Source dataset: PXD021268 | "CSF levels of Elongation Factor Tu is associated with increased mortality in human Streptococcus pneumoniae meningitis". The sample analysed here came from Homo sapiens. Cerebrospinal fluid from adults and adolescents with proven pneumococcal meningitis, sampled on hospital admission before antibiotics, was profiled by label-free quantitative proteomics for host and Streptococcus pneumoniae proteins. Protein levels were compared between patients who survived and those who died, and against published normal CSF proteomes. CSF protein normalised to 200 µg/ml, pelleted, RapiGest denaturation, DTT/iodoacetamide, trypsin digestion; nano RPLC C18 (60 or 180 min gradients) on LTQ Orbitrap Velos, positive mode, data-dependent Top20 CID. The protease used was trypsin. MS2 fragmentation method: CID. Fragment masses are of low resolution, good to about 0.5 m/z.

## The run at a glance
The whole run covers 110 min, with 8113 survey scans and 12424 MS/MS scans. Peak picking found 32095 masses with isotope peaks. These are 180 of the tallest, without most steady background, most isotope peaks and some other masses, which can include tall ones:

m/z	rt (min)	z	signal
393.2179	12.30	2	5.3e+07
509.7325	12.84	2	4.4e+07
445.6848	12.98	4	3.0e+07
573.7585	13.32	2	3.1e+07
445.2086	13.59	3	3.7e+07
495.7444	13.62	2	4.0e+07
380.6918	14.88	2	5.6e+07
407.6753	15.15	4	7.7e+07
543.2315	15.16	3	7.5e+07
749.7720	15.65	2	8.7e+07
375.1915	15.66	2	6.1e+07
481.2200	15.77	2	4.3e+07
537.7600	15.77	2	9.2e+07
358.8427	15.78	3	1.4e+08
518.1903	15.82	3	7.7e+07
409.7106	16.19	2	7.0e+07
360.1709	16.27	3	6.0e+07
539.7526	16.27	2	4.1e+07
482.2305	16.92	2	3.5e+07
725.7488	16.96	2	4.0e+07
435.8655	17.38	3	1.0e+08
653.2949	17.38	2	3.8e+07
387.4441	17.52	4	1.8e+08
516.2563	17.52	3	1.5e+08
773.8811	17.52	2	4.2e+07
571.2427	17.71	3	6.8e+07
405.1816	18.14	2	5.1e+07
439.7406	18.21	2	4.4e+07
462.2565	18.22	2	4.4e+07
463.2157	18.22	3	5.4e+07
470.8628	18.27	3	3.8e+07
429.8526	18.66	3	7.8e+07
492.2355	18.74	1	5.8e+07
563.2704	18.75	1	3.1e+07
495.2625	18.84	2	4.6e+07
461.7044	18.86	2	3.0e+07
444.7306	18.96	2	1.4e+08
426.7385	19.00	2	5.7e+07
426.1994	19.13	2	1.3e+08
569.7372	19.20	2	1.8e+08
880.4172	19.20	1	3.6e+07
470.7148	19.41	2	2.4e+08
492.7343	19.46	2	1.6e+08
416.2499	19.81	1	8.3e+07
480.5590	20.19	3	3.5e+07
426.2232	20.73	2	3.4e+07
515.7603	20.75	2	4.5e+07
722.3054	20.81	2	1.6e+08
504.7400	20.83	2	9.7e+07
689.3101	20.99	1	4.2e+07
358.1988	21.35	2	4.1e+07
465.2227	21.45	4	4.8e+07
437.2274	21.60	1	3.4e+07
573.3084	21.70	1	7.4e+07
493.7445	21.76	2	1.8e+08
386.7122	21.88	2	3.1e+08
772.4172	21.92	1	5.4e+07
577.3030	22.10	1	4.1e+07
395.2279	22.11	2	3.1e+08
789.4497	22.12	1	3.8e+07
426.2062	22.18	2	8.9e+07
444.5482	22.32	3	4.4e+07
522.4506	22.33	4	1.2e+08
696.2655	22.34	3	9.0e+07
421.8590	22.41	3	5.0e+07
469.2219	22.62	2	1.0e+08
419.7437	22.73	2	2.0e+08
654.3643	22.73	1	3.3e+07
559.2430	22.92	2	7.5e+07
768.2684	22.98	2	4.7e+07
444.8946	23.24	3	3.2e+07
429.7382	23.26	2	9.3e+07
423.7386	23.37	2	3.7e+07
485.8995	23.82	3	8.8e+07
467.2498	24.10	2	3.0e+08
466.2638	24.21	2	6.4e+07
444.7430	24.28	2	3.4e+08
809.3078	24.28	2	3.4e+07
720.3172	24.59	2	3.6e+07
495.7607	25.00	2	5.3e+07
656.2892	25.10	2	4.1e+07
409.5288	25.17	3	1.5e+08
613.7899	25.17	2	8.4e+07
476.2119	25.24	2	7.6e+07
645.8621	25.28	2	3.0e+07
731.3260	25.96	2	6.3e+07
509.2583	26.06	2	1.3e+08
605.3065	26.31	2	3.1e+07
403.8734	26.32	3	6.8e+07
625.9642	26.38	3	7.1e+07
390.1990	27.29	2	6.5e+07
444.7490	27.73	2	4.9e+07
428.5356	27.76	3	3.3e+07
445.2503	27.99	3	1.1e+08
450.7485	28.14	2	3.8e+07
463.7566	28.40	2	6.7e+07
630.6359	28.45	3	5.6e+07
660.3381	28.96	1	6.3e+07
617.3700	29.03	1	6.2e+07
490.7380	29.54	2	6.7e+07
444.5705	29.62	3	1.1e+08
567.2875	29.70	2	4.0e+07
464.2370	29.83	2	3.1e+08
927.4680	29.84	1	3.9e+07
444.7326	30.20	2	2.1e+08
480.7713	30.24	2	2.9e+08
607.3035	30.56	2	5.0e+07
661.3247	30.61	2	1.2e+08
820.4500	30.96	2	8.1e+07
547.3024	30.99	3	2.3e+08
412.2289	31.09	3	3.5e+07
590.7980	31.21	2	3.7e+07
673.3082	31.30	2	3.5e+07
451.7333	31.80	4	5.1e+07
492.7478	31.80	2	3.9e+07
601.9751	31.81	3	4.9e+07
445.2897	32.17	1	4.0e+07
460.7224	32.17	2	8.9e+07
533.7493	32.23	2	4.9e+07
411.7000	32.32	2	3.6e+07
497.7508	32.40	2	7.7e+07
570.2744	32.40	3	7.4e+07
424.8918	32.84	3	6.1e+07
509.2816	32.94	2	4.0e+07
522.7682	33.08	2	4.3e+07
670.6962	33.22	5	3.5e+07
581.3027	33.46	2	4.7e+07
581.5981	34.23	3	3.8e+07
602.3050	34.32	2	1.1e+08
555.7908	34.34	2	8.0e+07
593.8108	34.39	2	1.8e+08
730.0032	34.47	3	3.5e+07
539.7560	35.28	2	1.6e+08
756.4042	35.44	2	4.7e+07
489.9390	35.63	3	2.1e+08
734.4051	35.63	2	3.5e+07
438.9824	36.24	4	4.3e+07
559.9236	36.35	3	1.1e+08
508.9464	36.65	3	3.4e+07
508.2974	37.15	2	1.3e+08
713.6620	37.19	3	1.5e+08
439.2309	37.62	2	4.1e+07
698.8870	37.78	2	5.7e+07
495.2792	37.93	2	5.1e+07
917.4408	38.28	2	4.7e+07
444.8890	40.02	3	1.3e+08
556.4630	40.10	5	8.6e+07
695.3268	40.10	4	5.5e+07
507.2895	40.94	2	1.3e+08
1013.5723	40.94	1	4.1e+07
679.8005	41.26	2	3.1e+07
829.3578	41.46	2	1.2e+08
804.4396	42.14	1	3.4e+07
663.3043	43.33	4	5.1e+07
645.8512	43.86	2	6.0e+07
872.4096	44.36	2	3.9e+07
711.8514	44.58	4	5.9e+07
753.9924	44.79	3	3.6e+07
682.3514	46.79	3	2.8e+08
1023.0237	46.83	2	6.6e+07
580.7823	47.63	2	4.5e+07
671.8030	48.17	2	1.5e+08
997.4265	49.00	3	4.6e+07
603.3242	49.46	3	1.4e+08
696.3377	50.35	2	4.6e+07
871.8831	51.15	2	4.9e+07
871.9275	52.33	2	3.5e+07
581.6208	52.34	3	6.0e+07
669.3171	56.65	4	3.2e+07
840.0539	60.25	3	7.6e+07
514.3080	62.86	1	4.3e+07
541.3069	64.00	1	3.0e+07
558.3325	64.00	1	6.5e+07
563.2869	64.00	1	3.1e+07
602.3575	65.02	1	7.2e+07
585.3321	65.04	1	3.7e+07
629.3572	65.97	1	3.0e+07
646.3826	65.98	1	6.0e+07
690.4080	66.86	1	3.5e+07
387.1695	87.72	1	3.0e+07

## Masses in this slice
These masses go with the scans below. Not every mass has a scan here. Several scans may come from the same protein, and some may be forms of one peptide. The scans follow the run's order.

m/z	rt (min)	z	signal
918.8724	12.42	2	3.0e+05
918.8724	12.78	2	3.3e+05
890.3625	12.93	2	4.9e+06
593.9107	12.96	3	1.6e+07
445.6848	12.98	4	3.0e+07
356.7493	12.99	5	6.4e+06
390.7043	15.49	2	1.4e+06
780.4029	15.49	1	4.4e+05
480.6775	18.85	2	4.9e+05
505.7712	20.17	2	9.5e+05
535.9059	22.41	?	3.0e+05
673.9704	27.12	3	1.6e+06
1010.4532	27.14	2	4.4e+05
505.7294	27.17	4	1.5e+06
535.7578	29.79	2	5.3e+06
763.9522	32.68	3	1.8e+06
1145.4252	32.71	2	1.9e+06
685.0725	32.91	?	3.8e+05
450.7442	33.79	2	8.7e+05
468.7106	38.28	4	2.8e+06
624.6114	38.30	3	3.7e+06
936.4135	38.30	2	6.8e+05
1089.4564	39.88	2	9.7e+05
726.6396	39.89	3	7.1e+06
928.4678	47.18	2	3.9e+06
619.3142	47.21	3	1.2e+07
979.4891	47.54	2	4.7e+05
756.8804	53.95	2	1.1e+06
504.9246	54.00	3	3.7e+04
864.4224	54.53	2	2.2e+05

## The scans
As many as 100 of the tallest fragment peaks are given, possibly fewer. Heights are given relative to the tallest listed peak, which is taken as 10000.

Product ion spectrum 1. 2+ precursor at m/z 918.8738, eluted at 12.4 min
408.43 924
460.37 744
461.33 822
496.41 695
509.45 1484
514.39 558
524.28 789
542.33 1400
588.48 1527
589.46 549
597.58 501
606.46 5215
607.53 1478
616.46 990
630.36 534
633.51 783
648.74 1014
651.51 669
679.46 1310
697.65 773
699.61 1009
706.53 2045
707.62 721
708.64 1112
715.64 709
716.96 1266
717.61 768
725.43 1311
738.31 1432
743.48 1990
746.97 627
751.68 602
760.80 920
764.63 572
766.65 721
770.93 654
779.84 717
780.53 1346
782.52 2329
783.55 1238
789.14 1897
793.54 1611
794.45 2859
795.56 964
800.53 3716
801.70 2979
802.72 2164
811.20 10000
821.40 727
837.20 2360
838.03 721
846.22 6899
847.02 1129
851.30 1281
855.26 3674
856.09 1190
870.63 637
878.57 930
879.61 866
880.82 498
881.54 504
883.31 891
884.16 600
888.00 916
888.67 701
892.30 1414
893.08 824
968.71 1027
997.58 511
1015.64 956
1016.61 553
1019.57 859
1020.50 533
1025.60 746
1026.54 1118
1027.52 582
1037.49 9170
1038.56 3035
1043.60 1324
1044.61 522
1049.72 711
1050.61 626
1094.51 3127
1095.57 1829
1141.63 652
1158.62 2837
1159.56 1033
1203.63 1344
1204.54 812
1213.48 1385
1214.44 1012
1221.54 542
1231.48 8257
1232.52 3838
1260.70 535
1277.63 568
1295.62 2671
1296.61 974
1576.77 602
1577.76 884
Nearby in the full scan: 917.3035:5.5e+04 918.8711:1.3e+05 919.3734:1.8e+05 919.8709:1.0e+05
Matched peaks: nothing assigned
Suggested sequence: unidentified

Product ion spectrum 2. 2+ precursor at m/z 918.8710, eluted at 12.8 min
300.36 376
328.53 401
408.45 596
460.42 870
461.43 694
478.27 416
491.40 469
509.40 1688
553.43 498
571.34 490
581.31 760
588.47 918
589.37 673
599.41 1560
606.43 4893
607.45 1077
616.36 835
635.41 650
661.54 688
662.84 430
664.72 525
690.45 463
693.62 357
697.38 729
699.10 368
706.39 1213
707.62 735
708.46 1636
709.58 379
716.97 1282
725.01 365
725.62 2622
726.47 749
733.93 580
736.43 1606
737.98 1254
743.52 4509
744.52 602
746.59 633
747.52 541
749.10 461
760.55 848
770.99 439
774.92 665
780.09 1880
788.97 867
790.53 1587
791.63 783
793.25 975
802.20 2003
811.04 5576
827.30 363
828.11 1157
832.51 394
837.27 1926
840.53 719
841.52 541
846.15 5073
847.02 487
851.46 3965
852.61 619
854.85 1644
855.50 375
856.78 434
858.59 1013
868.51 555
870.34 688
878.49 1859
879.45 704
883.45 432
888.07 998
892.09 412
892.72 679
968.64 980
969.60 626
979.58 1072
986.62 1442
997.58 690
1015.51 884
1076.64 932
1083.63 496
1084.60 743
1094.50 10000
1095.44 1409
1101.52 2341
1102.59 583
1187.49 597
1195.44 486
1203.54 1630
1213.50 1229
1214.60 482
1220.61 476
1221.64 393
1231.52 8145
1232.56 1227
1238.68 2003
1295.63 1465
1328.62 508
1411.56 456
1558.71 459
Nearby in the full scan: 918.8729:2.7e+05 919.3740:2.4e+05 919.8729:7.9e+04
Matched peaks:
408.45 → y3
509.40 → y4
606.43 → y5
743.52 → y6
858.59 → y7
986.62 → y8
1101.52 → y9
1238.68 → y10
716.97 → y11²⁺
760.55 → y12²⁺
811.04 → y13²⁺
868.51 → y14²⁺
599.41 → b5
736.43 → b6
851.46 → b7
979.58 → b8
1094.50 → b9
1231.52 → b10
616.36 → b10²⁺
1328.62 → b11
788.97 → b13²⁺
846.15 → b14²⁺
491.40 → y4-H2O
588.47 → y5-H2O
840.53 → y7-H2O
968.64 → y8-H2O
1083.63 → y9-H2O
1084.60 → y9-NH3
1220.61 → y10-H2O
802.20 → y13-H2O²⁺
300.36 → b3-H2O
581.31 → b5-H2O
1213.50 → b10-H2O
1558.71 → b13-H2O
571.34 → a5
708.46 → a6
607.45 → y5 iso1
744.52 → y6 iso1
852.61 → b7 iso1
1095.44 → b9 iso1
1102.59 → y9 iso1
1232.56 → b10 iso1
Suggested sequence: TDTSH[Carbamidomethyl]HDQDHPTFNK (leaning, 75%); alternatively anything else (doubtful, 25%)

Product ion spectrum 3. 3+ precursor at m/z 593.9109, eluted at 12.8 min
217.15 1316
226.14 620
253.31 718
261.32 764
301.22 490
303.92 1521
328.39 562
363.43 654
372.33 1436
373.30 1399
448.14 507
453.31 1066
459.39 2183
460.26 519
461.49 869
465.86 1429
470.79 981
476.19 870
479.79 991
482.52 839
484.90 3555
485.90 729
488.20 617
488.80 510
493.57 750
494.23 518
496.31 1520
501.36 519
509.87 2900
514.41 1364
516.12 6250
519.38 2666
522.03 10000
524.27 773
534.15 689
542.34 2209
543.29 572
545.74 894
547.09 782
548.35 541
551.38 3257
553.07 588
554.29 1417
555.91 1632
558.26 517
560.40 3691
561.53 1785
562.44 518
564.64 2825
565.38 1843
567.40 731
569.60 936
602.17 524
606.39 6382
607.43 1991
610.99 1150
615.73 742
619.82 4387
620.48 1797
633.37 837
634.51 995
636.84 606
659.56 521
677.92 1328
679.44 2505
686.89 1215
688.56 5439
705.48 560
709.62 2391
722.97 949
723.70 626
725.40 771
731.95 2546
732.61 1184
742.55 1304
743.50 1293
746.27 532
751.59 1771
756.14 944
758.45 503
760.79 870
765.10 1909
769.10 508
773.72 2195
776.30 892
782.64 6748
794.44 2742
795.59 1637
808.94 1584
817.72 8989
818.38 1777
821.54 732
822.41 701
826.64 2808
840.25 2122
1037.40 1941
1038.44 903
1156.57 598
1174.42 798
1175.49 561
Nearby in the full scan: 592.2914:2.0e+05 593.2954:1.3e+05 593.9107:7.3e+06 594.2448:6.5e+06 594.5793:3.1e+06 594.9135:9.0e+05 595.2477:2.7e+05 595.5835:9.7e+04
Matched peaks:
261.32 → y2
606.39 → y5
303.92 → y5²⁺
743.50 → y6
372.33 → y6²⁺
551.38 → y9²⁺
619.82 → y10²⁺
688.56 → y11²⁺
731.95 → y12²⁺
782.64 → y13²⁺
522.03 → y13³⁺
840.25 → y14²⁺
560.40 → y14³⁺
217.15 → b2
542.34 → b5
794.44 → b7
1037.40 → b9
519.38 → b9²⁺
1174.42 → b10
686.89 → b12²⁺
817.72 → b14²⁺
725.40 → y6-H2O
484.90 → y8-H2O²⁺
524.27 → b5-H2O
1156.57 → b10-H2O
677.92 → b12-H2O²⁺
751.59 → b13-H2O²⁺
679.44 → b6 or y11-H2O²⁺
543.29 → b5 iso1
607.43 → y5 iso1
795.59 → b7 iso1
1038.44 → b9 iso1
1175.49 → b10 iso1
Suggested sequence: TDTSHHDQDHPTFNK (confident, 99%)

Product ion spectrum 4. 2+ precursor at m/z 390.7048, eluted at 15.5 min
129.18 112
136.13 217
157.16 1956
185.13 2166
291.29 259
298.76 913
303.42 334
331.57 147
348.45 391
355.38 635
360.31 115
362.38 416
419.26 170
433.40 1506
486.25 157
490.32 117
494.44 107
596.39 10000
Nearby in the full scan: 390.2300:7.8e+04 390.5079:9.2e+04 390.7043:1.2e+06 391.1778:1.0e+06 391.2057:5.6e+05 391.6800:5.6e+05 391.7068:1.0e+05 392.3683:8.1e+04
Matched peaks:
291.29 → y3
362.38 → y4
433.40 → y5
596.39 → y6
298.76 → y6²⁺
355.38 → y7²⁺
185.13 → b2
348.45 → b3
490.32 → b5
157.16 → a2
136.13 → imm(Y)
Suggested sequence: ALYAAGSK (confident, 99%)

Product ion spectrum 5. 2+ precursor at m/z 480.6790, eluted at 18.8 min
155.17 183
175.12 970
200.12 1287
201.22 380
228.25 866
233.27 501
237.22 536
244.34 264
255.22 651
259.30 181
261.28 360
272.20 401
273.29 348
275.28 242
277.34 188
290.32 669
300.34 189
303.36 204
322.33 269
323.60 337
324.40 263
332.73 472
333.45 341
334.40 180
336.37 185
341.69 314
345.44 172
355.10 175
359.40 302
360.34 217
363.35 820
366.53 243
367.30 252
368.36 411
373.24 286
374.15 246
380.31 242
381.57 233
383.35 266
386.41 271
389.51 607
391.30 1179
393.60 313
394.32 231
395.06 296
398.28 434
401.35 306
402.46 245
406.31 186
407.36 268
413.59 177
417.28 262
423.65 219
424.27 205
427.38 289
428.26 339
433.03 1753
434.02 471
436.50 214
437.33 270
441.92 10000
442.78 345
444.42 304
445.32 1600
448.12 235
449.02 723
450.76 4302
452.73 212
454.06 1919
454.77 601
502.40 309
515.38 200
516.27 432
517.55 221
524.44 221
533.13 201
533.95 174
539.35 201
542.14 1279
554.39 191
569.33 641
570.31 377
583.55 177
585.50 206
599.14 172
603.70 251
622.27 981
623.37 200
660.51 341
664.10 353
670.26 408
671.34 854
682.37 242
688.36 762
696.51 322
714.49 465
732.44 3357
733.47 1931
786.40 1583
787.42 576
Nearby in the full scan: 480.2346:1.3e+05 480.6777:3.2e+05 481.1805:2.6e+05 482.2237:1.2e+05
Matched peaks:
175.12 → y1
290.32 → y2
261.28 → b2
428.26 → b3
542.14 → b4
671.34 → b5
786.40 → b6
233.27 → a2
787.42 → b6 iso1
Suggested sequence: FLENEDR with a calcium ion in place of two protons (+37.947 Da) (unlocalised) (tentative, 40%); alternatively anything else (tentative, 60%)

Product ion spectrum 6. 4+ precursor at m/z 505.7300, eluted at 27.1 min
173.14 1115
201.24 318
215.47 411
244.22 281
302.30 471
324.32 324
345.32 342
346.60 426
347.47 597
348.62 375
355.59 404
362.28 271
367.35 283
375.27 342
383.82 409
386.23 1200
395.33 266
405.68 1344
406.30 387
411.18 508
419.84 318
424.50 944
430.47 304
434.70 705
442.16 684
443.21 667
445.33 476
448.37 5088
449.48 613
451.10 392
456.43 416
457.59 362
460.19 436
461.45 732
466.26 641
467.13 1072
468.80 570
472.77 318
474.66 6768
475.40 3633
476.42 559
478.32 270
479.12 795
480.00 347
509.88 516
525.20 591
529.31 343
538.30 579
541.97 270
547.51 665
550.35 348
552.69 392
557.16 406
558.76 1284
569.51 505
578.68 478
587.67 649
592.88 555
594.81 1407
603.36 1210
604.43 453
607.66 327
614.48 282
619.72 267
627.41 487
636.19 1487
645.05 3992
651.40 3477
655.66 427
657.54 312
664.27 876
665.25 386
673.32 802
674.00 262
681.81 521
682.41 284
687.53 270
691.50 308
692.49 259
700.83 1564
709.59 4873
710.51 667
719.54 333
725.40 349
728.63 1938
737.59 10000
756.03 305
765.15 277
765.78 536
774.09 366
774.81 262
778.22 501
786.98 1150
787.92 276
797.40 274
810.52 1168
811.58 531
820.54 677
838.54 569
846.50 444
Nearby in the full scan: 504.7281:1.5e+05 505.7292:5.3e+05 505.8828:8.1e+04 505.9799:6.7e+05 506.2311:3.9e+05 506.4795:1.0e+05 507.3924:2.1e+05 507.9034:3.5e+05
Matched peaks:
448.37 → y4
547.51 → y5
645.05 → y11²⁺
709.59 → y12²⁺
244.22 → b2
345.32 → b3
173.14 → b3²⁺
603.36 → b5
673.32 → b11²⁺
737.59 → b12²⁺
786.98 → b13²⁺
558.76 → b14³⁺
636.19 → y11-H2O²⁺
664.27 → b11-H2O²⁺
728.63 → b12-H2O²⁺
424.50 → b7²⁺ or y11-H2O³⁺
449.48 → y4 iso1
604.43 → b5 iso1
Suggested sequence: KDTEEEDFHVDQVTTVK (confident, 99%)

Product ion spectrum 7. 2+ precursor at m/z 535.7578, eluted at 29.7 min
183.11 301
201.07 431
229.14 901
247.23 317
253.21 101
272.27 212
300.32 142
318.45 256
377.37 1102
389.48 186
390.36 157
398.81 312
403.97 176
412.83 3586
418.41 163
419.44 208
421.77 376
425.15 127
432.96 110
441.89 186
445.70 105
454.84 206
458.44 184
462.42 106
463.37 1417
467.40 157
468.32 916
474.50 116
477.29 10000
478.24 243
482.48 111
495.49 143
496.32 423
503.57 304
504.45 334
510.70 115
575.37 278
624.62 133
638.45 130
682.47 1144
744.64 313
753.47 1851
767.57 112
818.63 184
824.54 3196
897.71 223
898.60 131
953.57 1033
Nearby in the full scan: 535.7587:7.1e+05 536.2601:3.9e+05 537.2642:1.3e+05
Matched peaks:
247.23 → y2
318.45 → y3
575.37 → y5
496.32 → b6
682.47 → b7
753.47 → b8
377.37 → b8²⁺
824.54 → b9
412.83 → b9²⁺
953.57 → b10
477.29 → b10²⁺
229.14 → y2-H2O
468.32 → a6 or b10-H2O²⁺
Suggested sequence: RGPGGAWAAEV (confident, 99%)

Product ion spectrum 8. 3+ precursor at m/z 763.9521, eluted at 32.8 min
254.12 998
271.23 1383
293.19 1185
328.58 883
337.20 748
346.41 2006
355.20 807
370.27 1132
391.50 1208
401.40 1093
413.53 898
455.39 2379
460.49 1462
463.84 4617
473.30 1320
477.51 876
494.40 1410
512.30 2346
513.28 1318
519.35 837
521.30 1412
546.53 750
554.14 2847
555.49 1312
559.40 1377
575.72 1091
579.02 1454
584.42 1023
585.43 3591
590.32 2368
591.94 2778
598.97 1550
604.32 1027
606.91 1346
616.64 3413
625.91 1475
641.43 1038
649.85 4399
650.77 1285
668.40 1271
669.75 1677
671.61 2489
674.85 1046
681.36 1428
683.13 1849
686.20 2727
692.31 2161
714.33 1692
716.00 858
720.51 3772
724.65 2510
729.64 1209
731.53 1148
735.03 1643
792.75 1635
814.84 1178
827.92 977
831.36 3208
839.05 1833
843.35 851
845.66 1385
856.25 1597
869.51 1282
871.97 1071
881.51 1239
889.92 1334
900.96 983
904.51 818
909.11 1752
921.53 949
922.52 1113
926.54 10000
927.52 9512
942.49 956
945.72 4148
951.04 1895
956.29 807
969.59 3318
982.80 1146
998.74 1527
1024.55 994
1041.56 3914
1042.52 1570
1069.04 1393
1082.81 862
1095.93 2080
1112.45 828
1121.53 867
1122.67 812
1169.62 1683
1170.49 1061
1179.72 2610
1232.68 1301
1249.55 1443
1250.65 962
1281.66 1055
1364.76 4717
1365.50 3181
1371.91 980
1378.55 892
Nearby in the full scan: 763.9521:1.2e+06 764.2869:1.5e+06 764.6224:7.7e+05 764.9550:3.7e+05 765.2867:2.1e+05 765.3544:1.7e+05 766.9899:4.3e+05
Matched peaks:
391.50 → y3
714.33 → y5
926.54 → y7
463.84 → y7²⁺
1041.56 → y8
1112.45 → y9
1169.62 → y10
585.43 → y10²⁺
649.85 → y11²⁺
845.66 → y14²⁺
945.72 → y16²⁺
401.40 → b4
921.53 → b8
1121.53 → b10
1249.55 → b12
1364.76 → b13
683.13 → b13²⁺
731.53 → b14²⁺
616.64 → b12-H2O²⁺
1042.52 → y8 iso1
1170.49 → y10 iso1
1250.65 → b12 iso1
Suggested sequence: VSLTEAC[Carbamidomethyl]C[Carbamidomethyl]AEGADPDC[Carbamidomethyl]YDTR (confident, 99%)

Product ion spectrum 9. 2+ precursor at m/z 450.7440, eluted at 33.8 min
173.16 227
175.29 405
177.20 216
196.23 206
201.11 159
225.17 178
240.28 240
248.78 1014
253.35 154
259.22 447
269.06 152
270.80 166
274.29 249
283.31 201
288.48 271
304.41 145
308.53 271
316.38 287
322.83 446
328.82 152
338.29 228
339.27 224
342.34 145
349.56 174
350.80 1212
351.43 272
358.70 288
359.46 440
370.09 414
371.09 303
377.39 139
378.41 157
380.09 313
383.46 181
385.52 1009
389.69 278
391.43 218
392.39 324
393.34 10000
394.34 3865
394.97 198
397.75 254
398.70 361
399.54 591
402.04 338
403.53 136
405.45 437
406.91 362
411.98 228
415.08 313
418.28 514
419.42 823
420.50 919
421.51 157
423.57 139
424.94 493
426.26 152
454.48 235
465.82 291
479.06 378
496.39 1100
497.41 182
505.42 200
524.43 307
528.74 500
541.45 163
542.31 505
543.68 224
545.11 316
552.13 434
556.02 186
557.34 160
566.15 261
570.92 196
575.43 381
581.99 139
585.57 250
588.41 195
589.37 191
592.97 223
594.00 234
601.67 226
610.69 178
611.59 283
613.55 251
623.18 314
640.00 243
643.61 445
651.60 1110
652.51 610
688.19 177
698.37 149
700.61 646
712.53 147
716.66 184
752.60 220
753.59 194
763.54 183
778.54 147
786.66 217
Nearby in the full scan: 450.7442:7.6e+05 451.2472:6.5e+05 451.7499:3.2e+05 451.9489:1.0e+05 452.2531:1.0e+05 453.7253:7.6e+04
Matched peaks:
175.29 → y1
288.48 → y2
359.46 → y3
496.39 → y4
248.78 → y4²⁺
643.61 → y5
700.61 → y6
350.80 → y6²⁺
405.45 → b4
613.55 → b6
385.52 → y7-H2O²⁺
240.28 → b3-H2O
524.43 → b5-H2O
497.41 → y4 iso1
Suggested sequence: LSGFHALR (confident, 99%)

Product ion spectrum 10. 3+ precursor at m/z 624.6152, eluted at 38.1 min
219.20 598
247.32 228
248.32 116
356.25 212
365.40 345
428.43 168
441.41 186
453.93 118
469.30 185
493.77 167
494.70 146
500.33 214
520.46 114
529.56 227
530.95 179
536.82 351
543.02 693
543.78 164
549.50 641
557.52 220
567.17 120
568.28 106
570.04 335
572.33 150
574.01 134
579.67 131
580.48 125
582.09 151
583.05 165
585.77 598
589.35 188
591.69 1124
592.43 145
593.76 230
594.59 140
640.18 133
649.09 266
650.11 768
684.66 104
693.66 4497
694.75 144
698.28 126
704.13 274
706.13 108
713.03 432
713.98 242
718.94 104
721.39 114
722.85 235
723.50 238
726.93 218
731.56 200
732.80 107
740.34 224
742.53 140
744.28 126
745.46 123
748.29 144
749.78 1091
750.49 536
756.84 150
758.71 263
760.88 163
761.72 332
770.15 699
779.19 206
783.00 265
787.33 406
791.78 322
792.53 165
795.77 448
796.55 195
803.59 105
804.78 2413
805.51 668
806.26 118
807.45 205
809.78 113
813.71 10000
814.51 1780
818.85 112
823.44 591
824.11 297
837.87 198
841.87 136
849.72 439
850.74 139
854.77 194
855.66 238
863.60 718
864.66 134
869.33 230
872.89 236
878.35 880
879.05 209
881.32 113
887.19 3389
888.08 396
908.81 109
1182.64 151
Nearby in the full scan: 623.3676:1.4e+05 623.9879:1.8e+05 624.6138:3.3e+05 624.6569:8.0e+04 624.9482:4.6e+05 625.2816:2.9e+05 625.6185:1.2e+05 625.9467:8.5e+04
Matched peaks:
557.52 → y5
787.33 → y7
713.03 → y14²⁺
813.71 → y16²⁺
887.19 → y17²⁺
247.32 → b2
593.76 → b12²⁺
722.85 → b14²⁺
863.60 → b17²⁺
219.20 → a2
749.78 → b15-H2O²⁺ or b15-NH3²⁺
804.78 → y16-H2O²⁺ or y16-NH3²⁺
878.35 → y17-NH3²⁺ or y17-H2O²⁺
Suggested sequence: VFSNGADLSGVTEEAPLK with a potassium ion in place of a proton (+37.956 Da); the site is not settled (fairly confident, 90%)

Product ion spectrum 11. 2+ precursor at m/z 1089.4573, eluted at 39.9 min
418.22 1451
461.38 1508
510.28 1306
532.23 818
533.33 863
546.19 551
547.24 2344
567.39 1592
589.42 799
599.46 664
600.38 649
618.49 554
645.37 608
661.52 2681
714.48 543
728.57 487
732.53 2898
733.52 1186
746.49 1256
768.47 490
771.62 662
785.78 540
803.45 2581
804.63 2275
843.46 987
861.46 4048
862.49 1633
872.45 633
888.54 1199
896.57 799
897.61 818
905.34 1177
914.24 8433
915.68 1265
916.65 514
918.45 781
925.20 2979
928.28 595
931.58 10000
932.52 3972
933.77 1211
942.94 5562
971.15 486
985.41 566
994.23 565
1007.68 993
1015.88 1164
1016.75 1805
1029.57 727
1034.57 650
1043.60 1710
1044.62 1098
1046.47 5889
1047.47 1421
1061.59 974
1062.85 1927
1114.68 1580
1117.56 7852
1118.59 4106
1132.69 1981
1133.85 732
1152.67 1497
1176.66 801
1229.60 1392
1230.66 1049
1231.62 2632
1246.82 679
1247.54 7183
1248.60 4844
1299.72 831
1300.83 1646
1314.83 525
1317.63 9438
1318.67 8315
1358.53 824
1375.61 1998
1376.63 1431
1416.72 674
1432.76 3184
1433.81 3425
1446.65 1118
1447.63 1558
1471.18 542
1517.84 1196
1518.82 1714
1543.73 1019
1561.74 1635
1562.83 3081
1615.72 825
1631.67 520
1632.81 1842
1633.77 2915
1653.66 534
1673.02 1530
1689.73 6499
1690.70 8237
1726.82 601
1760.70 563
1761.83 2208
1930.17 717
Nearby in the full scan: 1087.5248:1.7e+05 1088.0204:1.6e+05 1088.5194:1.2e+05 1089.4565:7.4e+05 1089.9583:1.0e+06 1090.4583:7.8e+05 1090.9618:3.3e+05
Matched peaks:
418.22 → y3
547.24 → y4
661.52 → y5
732.53 → y6
803.45 → y7
931.58 → y8
1046.47 → y9
1117.56 → y10
1317.63 → y12
1432.76 → y13
1561.74 → y14
1632.81 → y15
1689.73 → y16
914.24 → y17²⁺
546.19 → b5
746.49 → b7
861.46 → b8
1061.59 → b10
1132.69 → b11
1247.54 → b12
1375.61 → b13
1446.65 → b14
1517.84 → b15
1631.67 → b16
1760.70 → b17
714.48 → y6-H2O
1029.57 → y9-NH3
1299.72 → y12-H2O
1543.73 → y14-H2O
1615.72 → y15-NH3
599.46 → b6-H2O
728.57 → b7-H2O
843.46 → b8-H2O
1043.60 → b10-H2O
1114.68 → b11-H2O
1229.60 → b12-H2O
1358.53 → b13-NH3
461.38 → a4
589.42 → a6
733.52 → y6 iso1
862.49 → b8 iso1
932.52 → y8 iso1
1044.62 → b10-H2O iso1
1047.47 → y9 iso1
1118.59 → y10 iso1
1133.85 → b11 iso1
1248.60 → b12 iso1
1318.67 → y12 iso1
1376.63 → b13 iso1
1433.81 → y13 iso1
1690.70 → y16 iso1
Suggested sequence: FFGHGAEDSLADQAANEWGR (confident, 99%)

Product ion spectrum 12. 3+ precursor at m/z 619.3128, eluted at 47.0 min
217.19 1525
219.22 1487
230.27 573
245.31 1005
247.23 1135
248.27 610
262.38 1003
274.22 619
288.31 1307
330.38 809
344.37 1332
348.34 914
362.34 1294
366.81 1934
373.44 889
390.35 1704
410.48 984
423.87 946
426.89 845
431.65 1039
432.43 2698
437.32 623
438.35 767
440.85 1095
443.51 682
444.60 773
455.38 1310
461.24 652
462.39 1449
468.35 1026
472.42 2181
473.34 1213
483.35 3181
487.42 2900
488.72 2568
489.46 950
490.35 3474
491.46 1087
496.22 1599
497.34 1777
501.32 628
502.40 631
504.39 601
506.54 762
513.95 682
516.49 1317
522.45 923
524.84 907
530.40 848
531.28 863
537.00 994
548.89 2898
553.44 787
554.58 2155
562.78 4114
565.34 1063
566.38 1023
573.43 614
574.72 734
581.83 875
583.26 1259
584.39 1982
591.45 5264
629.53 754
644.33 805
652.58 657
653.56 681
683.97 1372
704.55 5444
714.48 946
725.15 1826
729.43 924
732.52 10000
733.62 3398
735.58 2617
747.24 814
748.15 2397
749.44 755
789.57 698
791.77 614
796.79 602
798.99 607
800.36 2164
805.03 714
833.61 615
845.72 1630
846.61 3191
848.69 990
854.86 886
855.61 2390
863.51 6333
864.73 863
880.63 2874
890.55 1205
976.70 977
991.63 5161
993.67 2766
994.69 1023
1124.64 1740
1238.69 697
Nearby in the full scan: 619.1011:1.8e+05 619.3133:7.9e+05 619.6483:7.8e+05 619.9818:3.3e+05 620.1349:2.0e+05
Matched peaks:
362.34 → y3
490.35 → y4
732.52 → y6
863.51 → y7
976.70 → y8
262.38 → b2
390.35 → b3
487.42 → b4
880.63 → b7
440.85 → b7²⁺
993.67 → b8
497.34 → b8²⁺
1124.64 → b9
683.97 → b11²⁺
748.15 → b12²⁺
805.03 → b13²⁺
230.27 → y2-H2O
472.42 → y4-H2O
714.48 → y6-H2O
553.44 → y9-H2O²⁺
562.78 → b9²⁺ or y9²⁺
491.46 → y4 iso1
994.69 → b8 iso1
Suggested sequence: FNKPFVFLMIEQNTK (confident, 99%)

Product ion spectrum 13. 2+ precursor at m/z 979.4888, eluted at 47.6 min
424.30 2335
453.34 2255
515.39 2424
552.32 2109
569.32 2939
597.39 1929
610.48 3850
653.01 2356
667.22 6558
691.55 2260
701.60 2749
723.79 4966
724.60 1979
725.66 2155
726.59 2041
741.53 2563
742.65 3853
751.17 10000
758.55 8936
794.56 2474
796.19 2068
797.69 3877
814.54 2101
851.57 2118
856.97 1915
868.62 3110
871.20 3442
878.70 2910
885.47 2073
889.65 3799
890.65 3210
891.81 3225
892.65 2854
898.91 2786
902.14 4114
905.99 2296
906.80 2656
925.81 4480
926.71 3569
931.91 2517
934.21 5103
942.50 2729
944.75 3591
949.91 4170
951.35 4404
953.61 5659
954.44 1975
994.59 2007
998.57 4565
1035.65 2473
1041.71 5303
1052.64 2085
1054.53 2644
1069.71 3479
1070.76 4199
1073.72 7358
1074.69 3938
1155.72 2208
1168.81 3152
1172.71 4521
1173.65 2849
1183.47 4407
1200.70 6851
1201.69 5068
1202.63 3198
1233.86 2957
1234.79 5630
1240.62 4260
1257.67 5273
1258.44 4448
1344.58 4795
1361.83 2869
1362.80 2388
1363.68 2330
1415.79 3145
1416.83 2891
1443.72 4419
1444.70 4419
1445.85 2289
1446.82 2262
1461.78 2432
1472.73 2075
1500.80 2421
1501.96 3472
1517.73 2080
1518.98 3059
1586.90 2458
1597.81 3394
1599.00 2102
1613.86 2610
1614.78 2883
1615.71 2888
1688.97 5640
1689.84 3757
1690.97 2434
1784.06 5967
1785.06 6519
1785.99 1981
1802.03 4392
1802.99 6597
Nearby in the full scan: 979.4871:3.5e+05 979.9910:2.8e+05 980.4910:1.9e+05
Matched peaks:
515.39 → y5
701.60 → y6
758.55 → y7
889.65 → y8
1073.72 → y10
1233.86 → y11
1361.83 → y12
1517.73 → y14
1688.97 → y16
1802.03 → y17
597.39 → b6
885.47 → b8
998.57 → b9
1069.71 → b10
1200.70 → b11
1257.67 → b12
1443.72 → b13
1500.80 → b14
1613.86 → b15
1784.06 → b17
741.53 → y7-NH3
424.30 → b4-NH3
1052.64 → b10-NH3
1074.69 → y10 iso1
1201.69 → b11 iso1
1362.80 → y12 iso1
1444.70 → b13 iso1
1689.84 → y16 iso1
1785.06 → b17 iso1
Suggested sequence: RLGNGVQC[Carbamidomethyl]LAMGWGLLGR (confident, 99%)

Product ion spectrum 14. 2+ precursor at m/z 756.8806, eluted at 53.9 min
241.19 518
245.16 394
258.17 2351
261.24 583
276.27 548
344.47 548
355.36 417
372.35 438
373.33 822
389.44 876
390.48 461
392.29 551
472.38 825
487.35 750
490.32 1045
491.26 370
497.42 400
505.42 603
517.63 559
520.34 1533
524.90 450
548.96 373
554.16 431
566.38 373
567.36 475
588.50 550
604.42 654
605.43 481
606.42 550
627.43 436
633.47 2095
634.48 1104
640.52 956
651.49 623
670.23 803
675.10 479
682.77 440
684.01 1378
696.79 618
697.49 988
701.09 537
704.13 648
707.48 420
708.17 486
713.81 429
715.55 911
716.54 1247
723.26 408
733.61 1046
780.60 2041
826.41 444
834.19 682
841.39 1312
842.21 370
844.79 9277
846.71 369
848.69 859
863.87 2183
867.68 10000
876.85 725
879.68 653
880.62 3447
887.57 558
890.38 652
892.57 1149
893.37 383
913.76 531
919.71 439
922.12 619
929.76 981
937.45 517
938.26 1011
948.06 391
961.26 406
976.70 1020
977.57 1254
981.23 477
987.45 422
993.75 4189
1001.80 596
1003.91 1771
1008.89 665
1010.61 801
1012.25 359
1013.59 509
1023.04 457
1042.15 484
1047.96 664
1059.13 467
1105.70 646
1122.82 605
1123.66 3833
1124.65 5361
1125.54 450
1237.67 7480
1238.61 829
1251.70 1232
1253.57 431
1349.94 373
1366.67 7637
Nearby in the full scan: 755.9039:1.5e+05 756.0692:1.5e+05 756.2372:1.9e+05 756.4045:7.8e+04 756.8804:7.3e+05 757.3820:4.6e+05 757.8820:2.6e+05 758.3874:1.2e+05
Against scan 12, the neutral mass is about 343.17 Da lighter. The peaks in common include scan 12's b4, b7, b8 and b9. Moved by the same mass: that scan's y6 to 389.44 (y3 here), y7 to 520.34 (y4 here), y8 to 633.47 (y5 here).
Matched peaks:
276.27 → y2
389.44 → y3
520.34 → y4
633.47 → y5
780.60 → y6
879.68 → y7
1123.66 → y9
1251.70 → y10
487.35 → b4
733.61 → b6
880.62 → b7
993.75 → b8
1124.65 → b9
1237.67 → b10
1366.67 → b11
258.17 → y2-H2O
1105.70 → y9-H2O
245.16 → b2-NH3
373.33 → b3-NH3
715.55 → b6-H2O
716.54 → b6-NH3
976.70 → b8-NH3
1349.94 → b11-NH3
606.42 → a5
1125.54 → b9 iso1
1238.61 → b10 iso1
Suggested sequence: FNKPFVFLMIEQ (confident, 99%)

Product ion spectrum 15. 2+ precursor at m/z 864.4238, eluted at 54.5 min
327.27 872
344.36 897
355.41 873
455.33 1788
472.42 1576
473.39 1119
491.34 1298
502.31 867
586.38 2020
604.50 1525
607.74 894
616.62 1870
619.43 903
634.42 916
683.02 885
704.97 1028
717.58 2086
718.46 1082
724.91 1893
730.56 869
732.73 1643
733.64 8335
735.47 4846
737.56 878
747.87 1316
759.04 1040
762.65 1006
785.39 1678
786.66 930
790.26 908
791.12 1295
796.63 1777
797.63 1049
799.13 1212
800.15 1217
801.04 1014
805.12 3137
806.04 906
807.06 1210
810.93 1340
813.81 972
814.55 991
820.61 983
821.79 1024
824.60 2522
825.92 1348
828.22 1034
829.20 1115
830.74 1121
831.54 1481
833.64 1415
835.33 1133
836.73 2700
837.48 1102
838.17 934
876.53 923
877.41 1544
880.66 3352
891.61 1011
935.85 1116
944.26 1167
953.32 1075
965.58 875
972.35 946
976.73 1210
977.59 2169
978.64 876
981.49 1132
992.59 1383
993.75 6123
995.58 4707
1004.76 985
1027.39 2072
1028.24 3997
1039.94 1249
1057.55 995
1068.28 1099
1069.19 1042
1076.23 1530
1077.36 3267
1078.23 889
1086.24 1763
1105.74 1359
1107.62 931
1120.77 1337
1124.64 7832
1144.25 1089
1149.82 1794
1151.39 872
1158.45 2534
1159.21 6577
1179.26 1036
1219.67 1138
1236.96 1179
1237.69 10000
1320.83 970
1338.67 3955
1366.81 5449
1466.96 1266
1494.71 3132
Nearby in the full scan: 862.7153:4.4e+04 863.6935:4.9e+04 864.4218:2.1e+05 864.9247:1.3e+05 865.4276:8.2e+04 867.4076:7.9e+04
Against scan 12, this peptide measures about 128.08 Da lighter. Recurring here: scan 12's b7, b8, b9 and b13²⁺. Shifted by that mass: scan 12's y6 to 604.50 (y5 here), y7 to 735.47 (y6 here).
Matched peaks:
491.34 → y4
604.50 → y5
735.47 → y6
995.58 → y8
1338.67 → y11
1466.96 → y12
791.12 → y13²⁺
634.42 → b5
733.64 → b6
880.66 → b7
993.75 → b8
1124.64 → b9
1237.69 → b10
1366.81 → b11
1494.71 → b12
805.12 → b13²⁺
586.38 → y5-H2O
1107.62 → b9-NH3
1219.67 → b10-H2O
Suggested sequence: FNKPFVFLMIEQNT (confident, 99%)

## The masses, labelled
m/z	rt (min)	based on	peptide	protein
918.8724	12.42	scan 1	not assigned	-
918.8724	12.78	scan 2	TDTSH[Carbamidomethyl]HDQDHPTFNK (uncertain)	SERPINA1, if the peptide is right
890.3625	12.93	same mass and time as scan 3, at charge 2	TDTSHHDQDHPTFNK	SERPINA1
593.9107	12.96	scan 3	TDTSHHDQDHPTFNK	SERPINA1
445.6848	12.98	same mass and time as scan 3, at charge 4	TDTSHHDQDHPTFNK	SERPINA1
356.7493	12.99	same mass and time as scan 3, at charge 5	TDTSHHDQDHPTFNK	SERPINA1
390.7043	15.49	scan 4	ALYAAGSK	C4B (or a close relative)
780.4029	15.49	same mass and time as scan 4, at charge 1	ALYAAGSK	C4B (or a close relative)
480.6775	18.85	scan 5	FLENEDR plus a calcium ion in place of two protons (+37.947 Da), site not determined (only a guess)	SERPINA1, if the peptide is right
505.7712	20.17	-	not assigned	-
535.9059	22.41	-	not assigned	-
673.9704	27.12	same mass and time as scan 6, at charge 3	KDTEEEDFHVDQVTTVK	SERPINA1
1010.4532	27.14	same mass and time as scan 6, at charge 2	KDTEEEDFHVDQVTTVK	SERPINA1
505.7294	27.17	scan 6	KDTEEEDFHVDQVTTVK	SERPINA1
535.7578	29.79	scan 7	RGPGGAWAAEV	SAA1 (or a close relative)
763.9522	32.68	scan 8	VSLTEAC[Carbamidomethyl]C[Carbamidomethyl]AEGADPDC[Carbamidomethyl]YDTR	GC
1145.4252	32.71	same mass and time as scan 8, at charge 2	VSLTEAC[Carbamidomethyl]C[Carbamidomethyl]AEGADPDC[Carbamidomethyl]YDTR	GC
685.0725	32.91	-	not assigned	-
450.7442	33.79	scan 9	LSGFHALR	C4B (or a close relative)
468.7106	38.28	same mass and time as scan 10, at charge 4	VFSNGADLSGVTEEAPLK plus a potassium ion in place of a proton (+37.956 Da), site not determined	SERPINA1
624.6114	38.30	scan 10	VFSNGADLSGVTEEAPLK with a potassium ion in place of a proton (+37.956 Da) (unlocalised)	SERPINA1
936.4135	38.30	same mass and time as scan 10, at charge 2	VFSNGADLSGVTEEAPLK and a potassium ion in place of a proton (+37.956 Da), position not fixed by the fragments	SERPINA1
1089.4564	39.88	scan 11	FFGHGAEDSLADQAANEWGR	SAA1
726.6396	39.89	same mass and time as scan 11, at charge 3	FFGHGAEDSLADQAANEWGR	SAA1
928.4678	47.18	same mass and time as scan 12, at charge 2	FNKPFVFLMIEQNTK	SERPINA1
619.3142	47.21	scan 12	FNKPFVFLMIEQNTK	SERPINA1
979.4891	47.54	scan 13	RLGNGVQC[Carbamidomethyl]LAMGWGLLGR	ELANE
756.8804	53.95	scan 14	FNKPFVFLMIEQ	SERPINA1
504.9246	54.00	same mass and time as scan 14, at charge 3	FNKPFVFLMIEQ	SERPINA1
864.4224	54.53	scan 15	FNKPFVFLMIEQNT	SERPINA1

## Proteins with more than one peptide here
- Scans 3, 6, 10, 12, 14 and 15: 6 peptides of Alpha-1-antitrypsin (SERPINA1, P01009). These scans cover residues 35-49, 225-241, 335-352 and 390-404 of its 418 residues. Scans 2 and 5 may belong here too.
- Scans 4 and 9: 2 peptides of Complement C4-B (C4B, P0C0L5). These scans cover residues 607-614 and 1491-1498 of its 1744 residues. Each could also come from a close relative.
- Scans 7 and 11: 2 peptides of Serum amyloid A-1 protein (SAA1, P0DJI8). These scans cover residues 65-75 and 86-105 of its 122 residues. 1 of the peptides could also come from a close relative.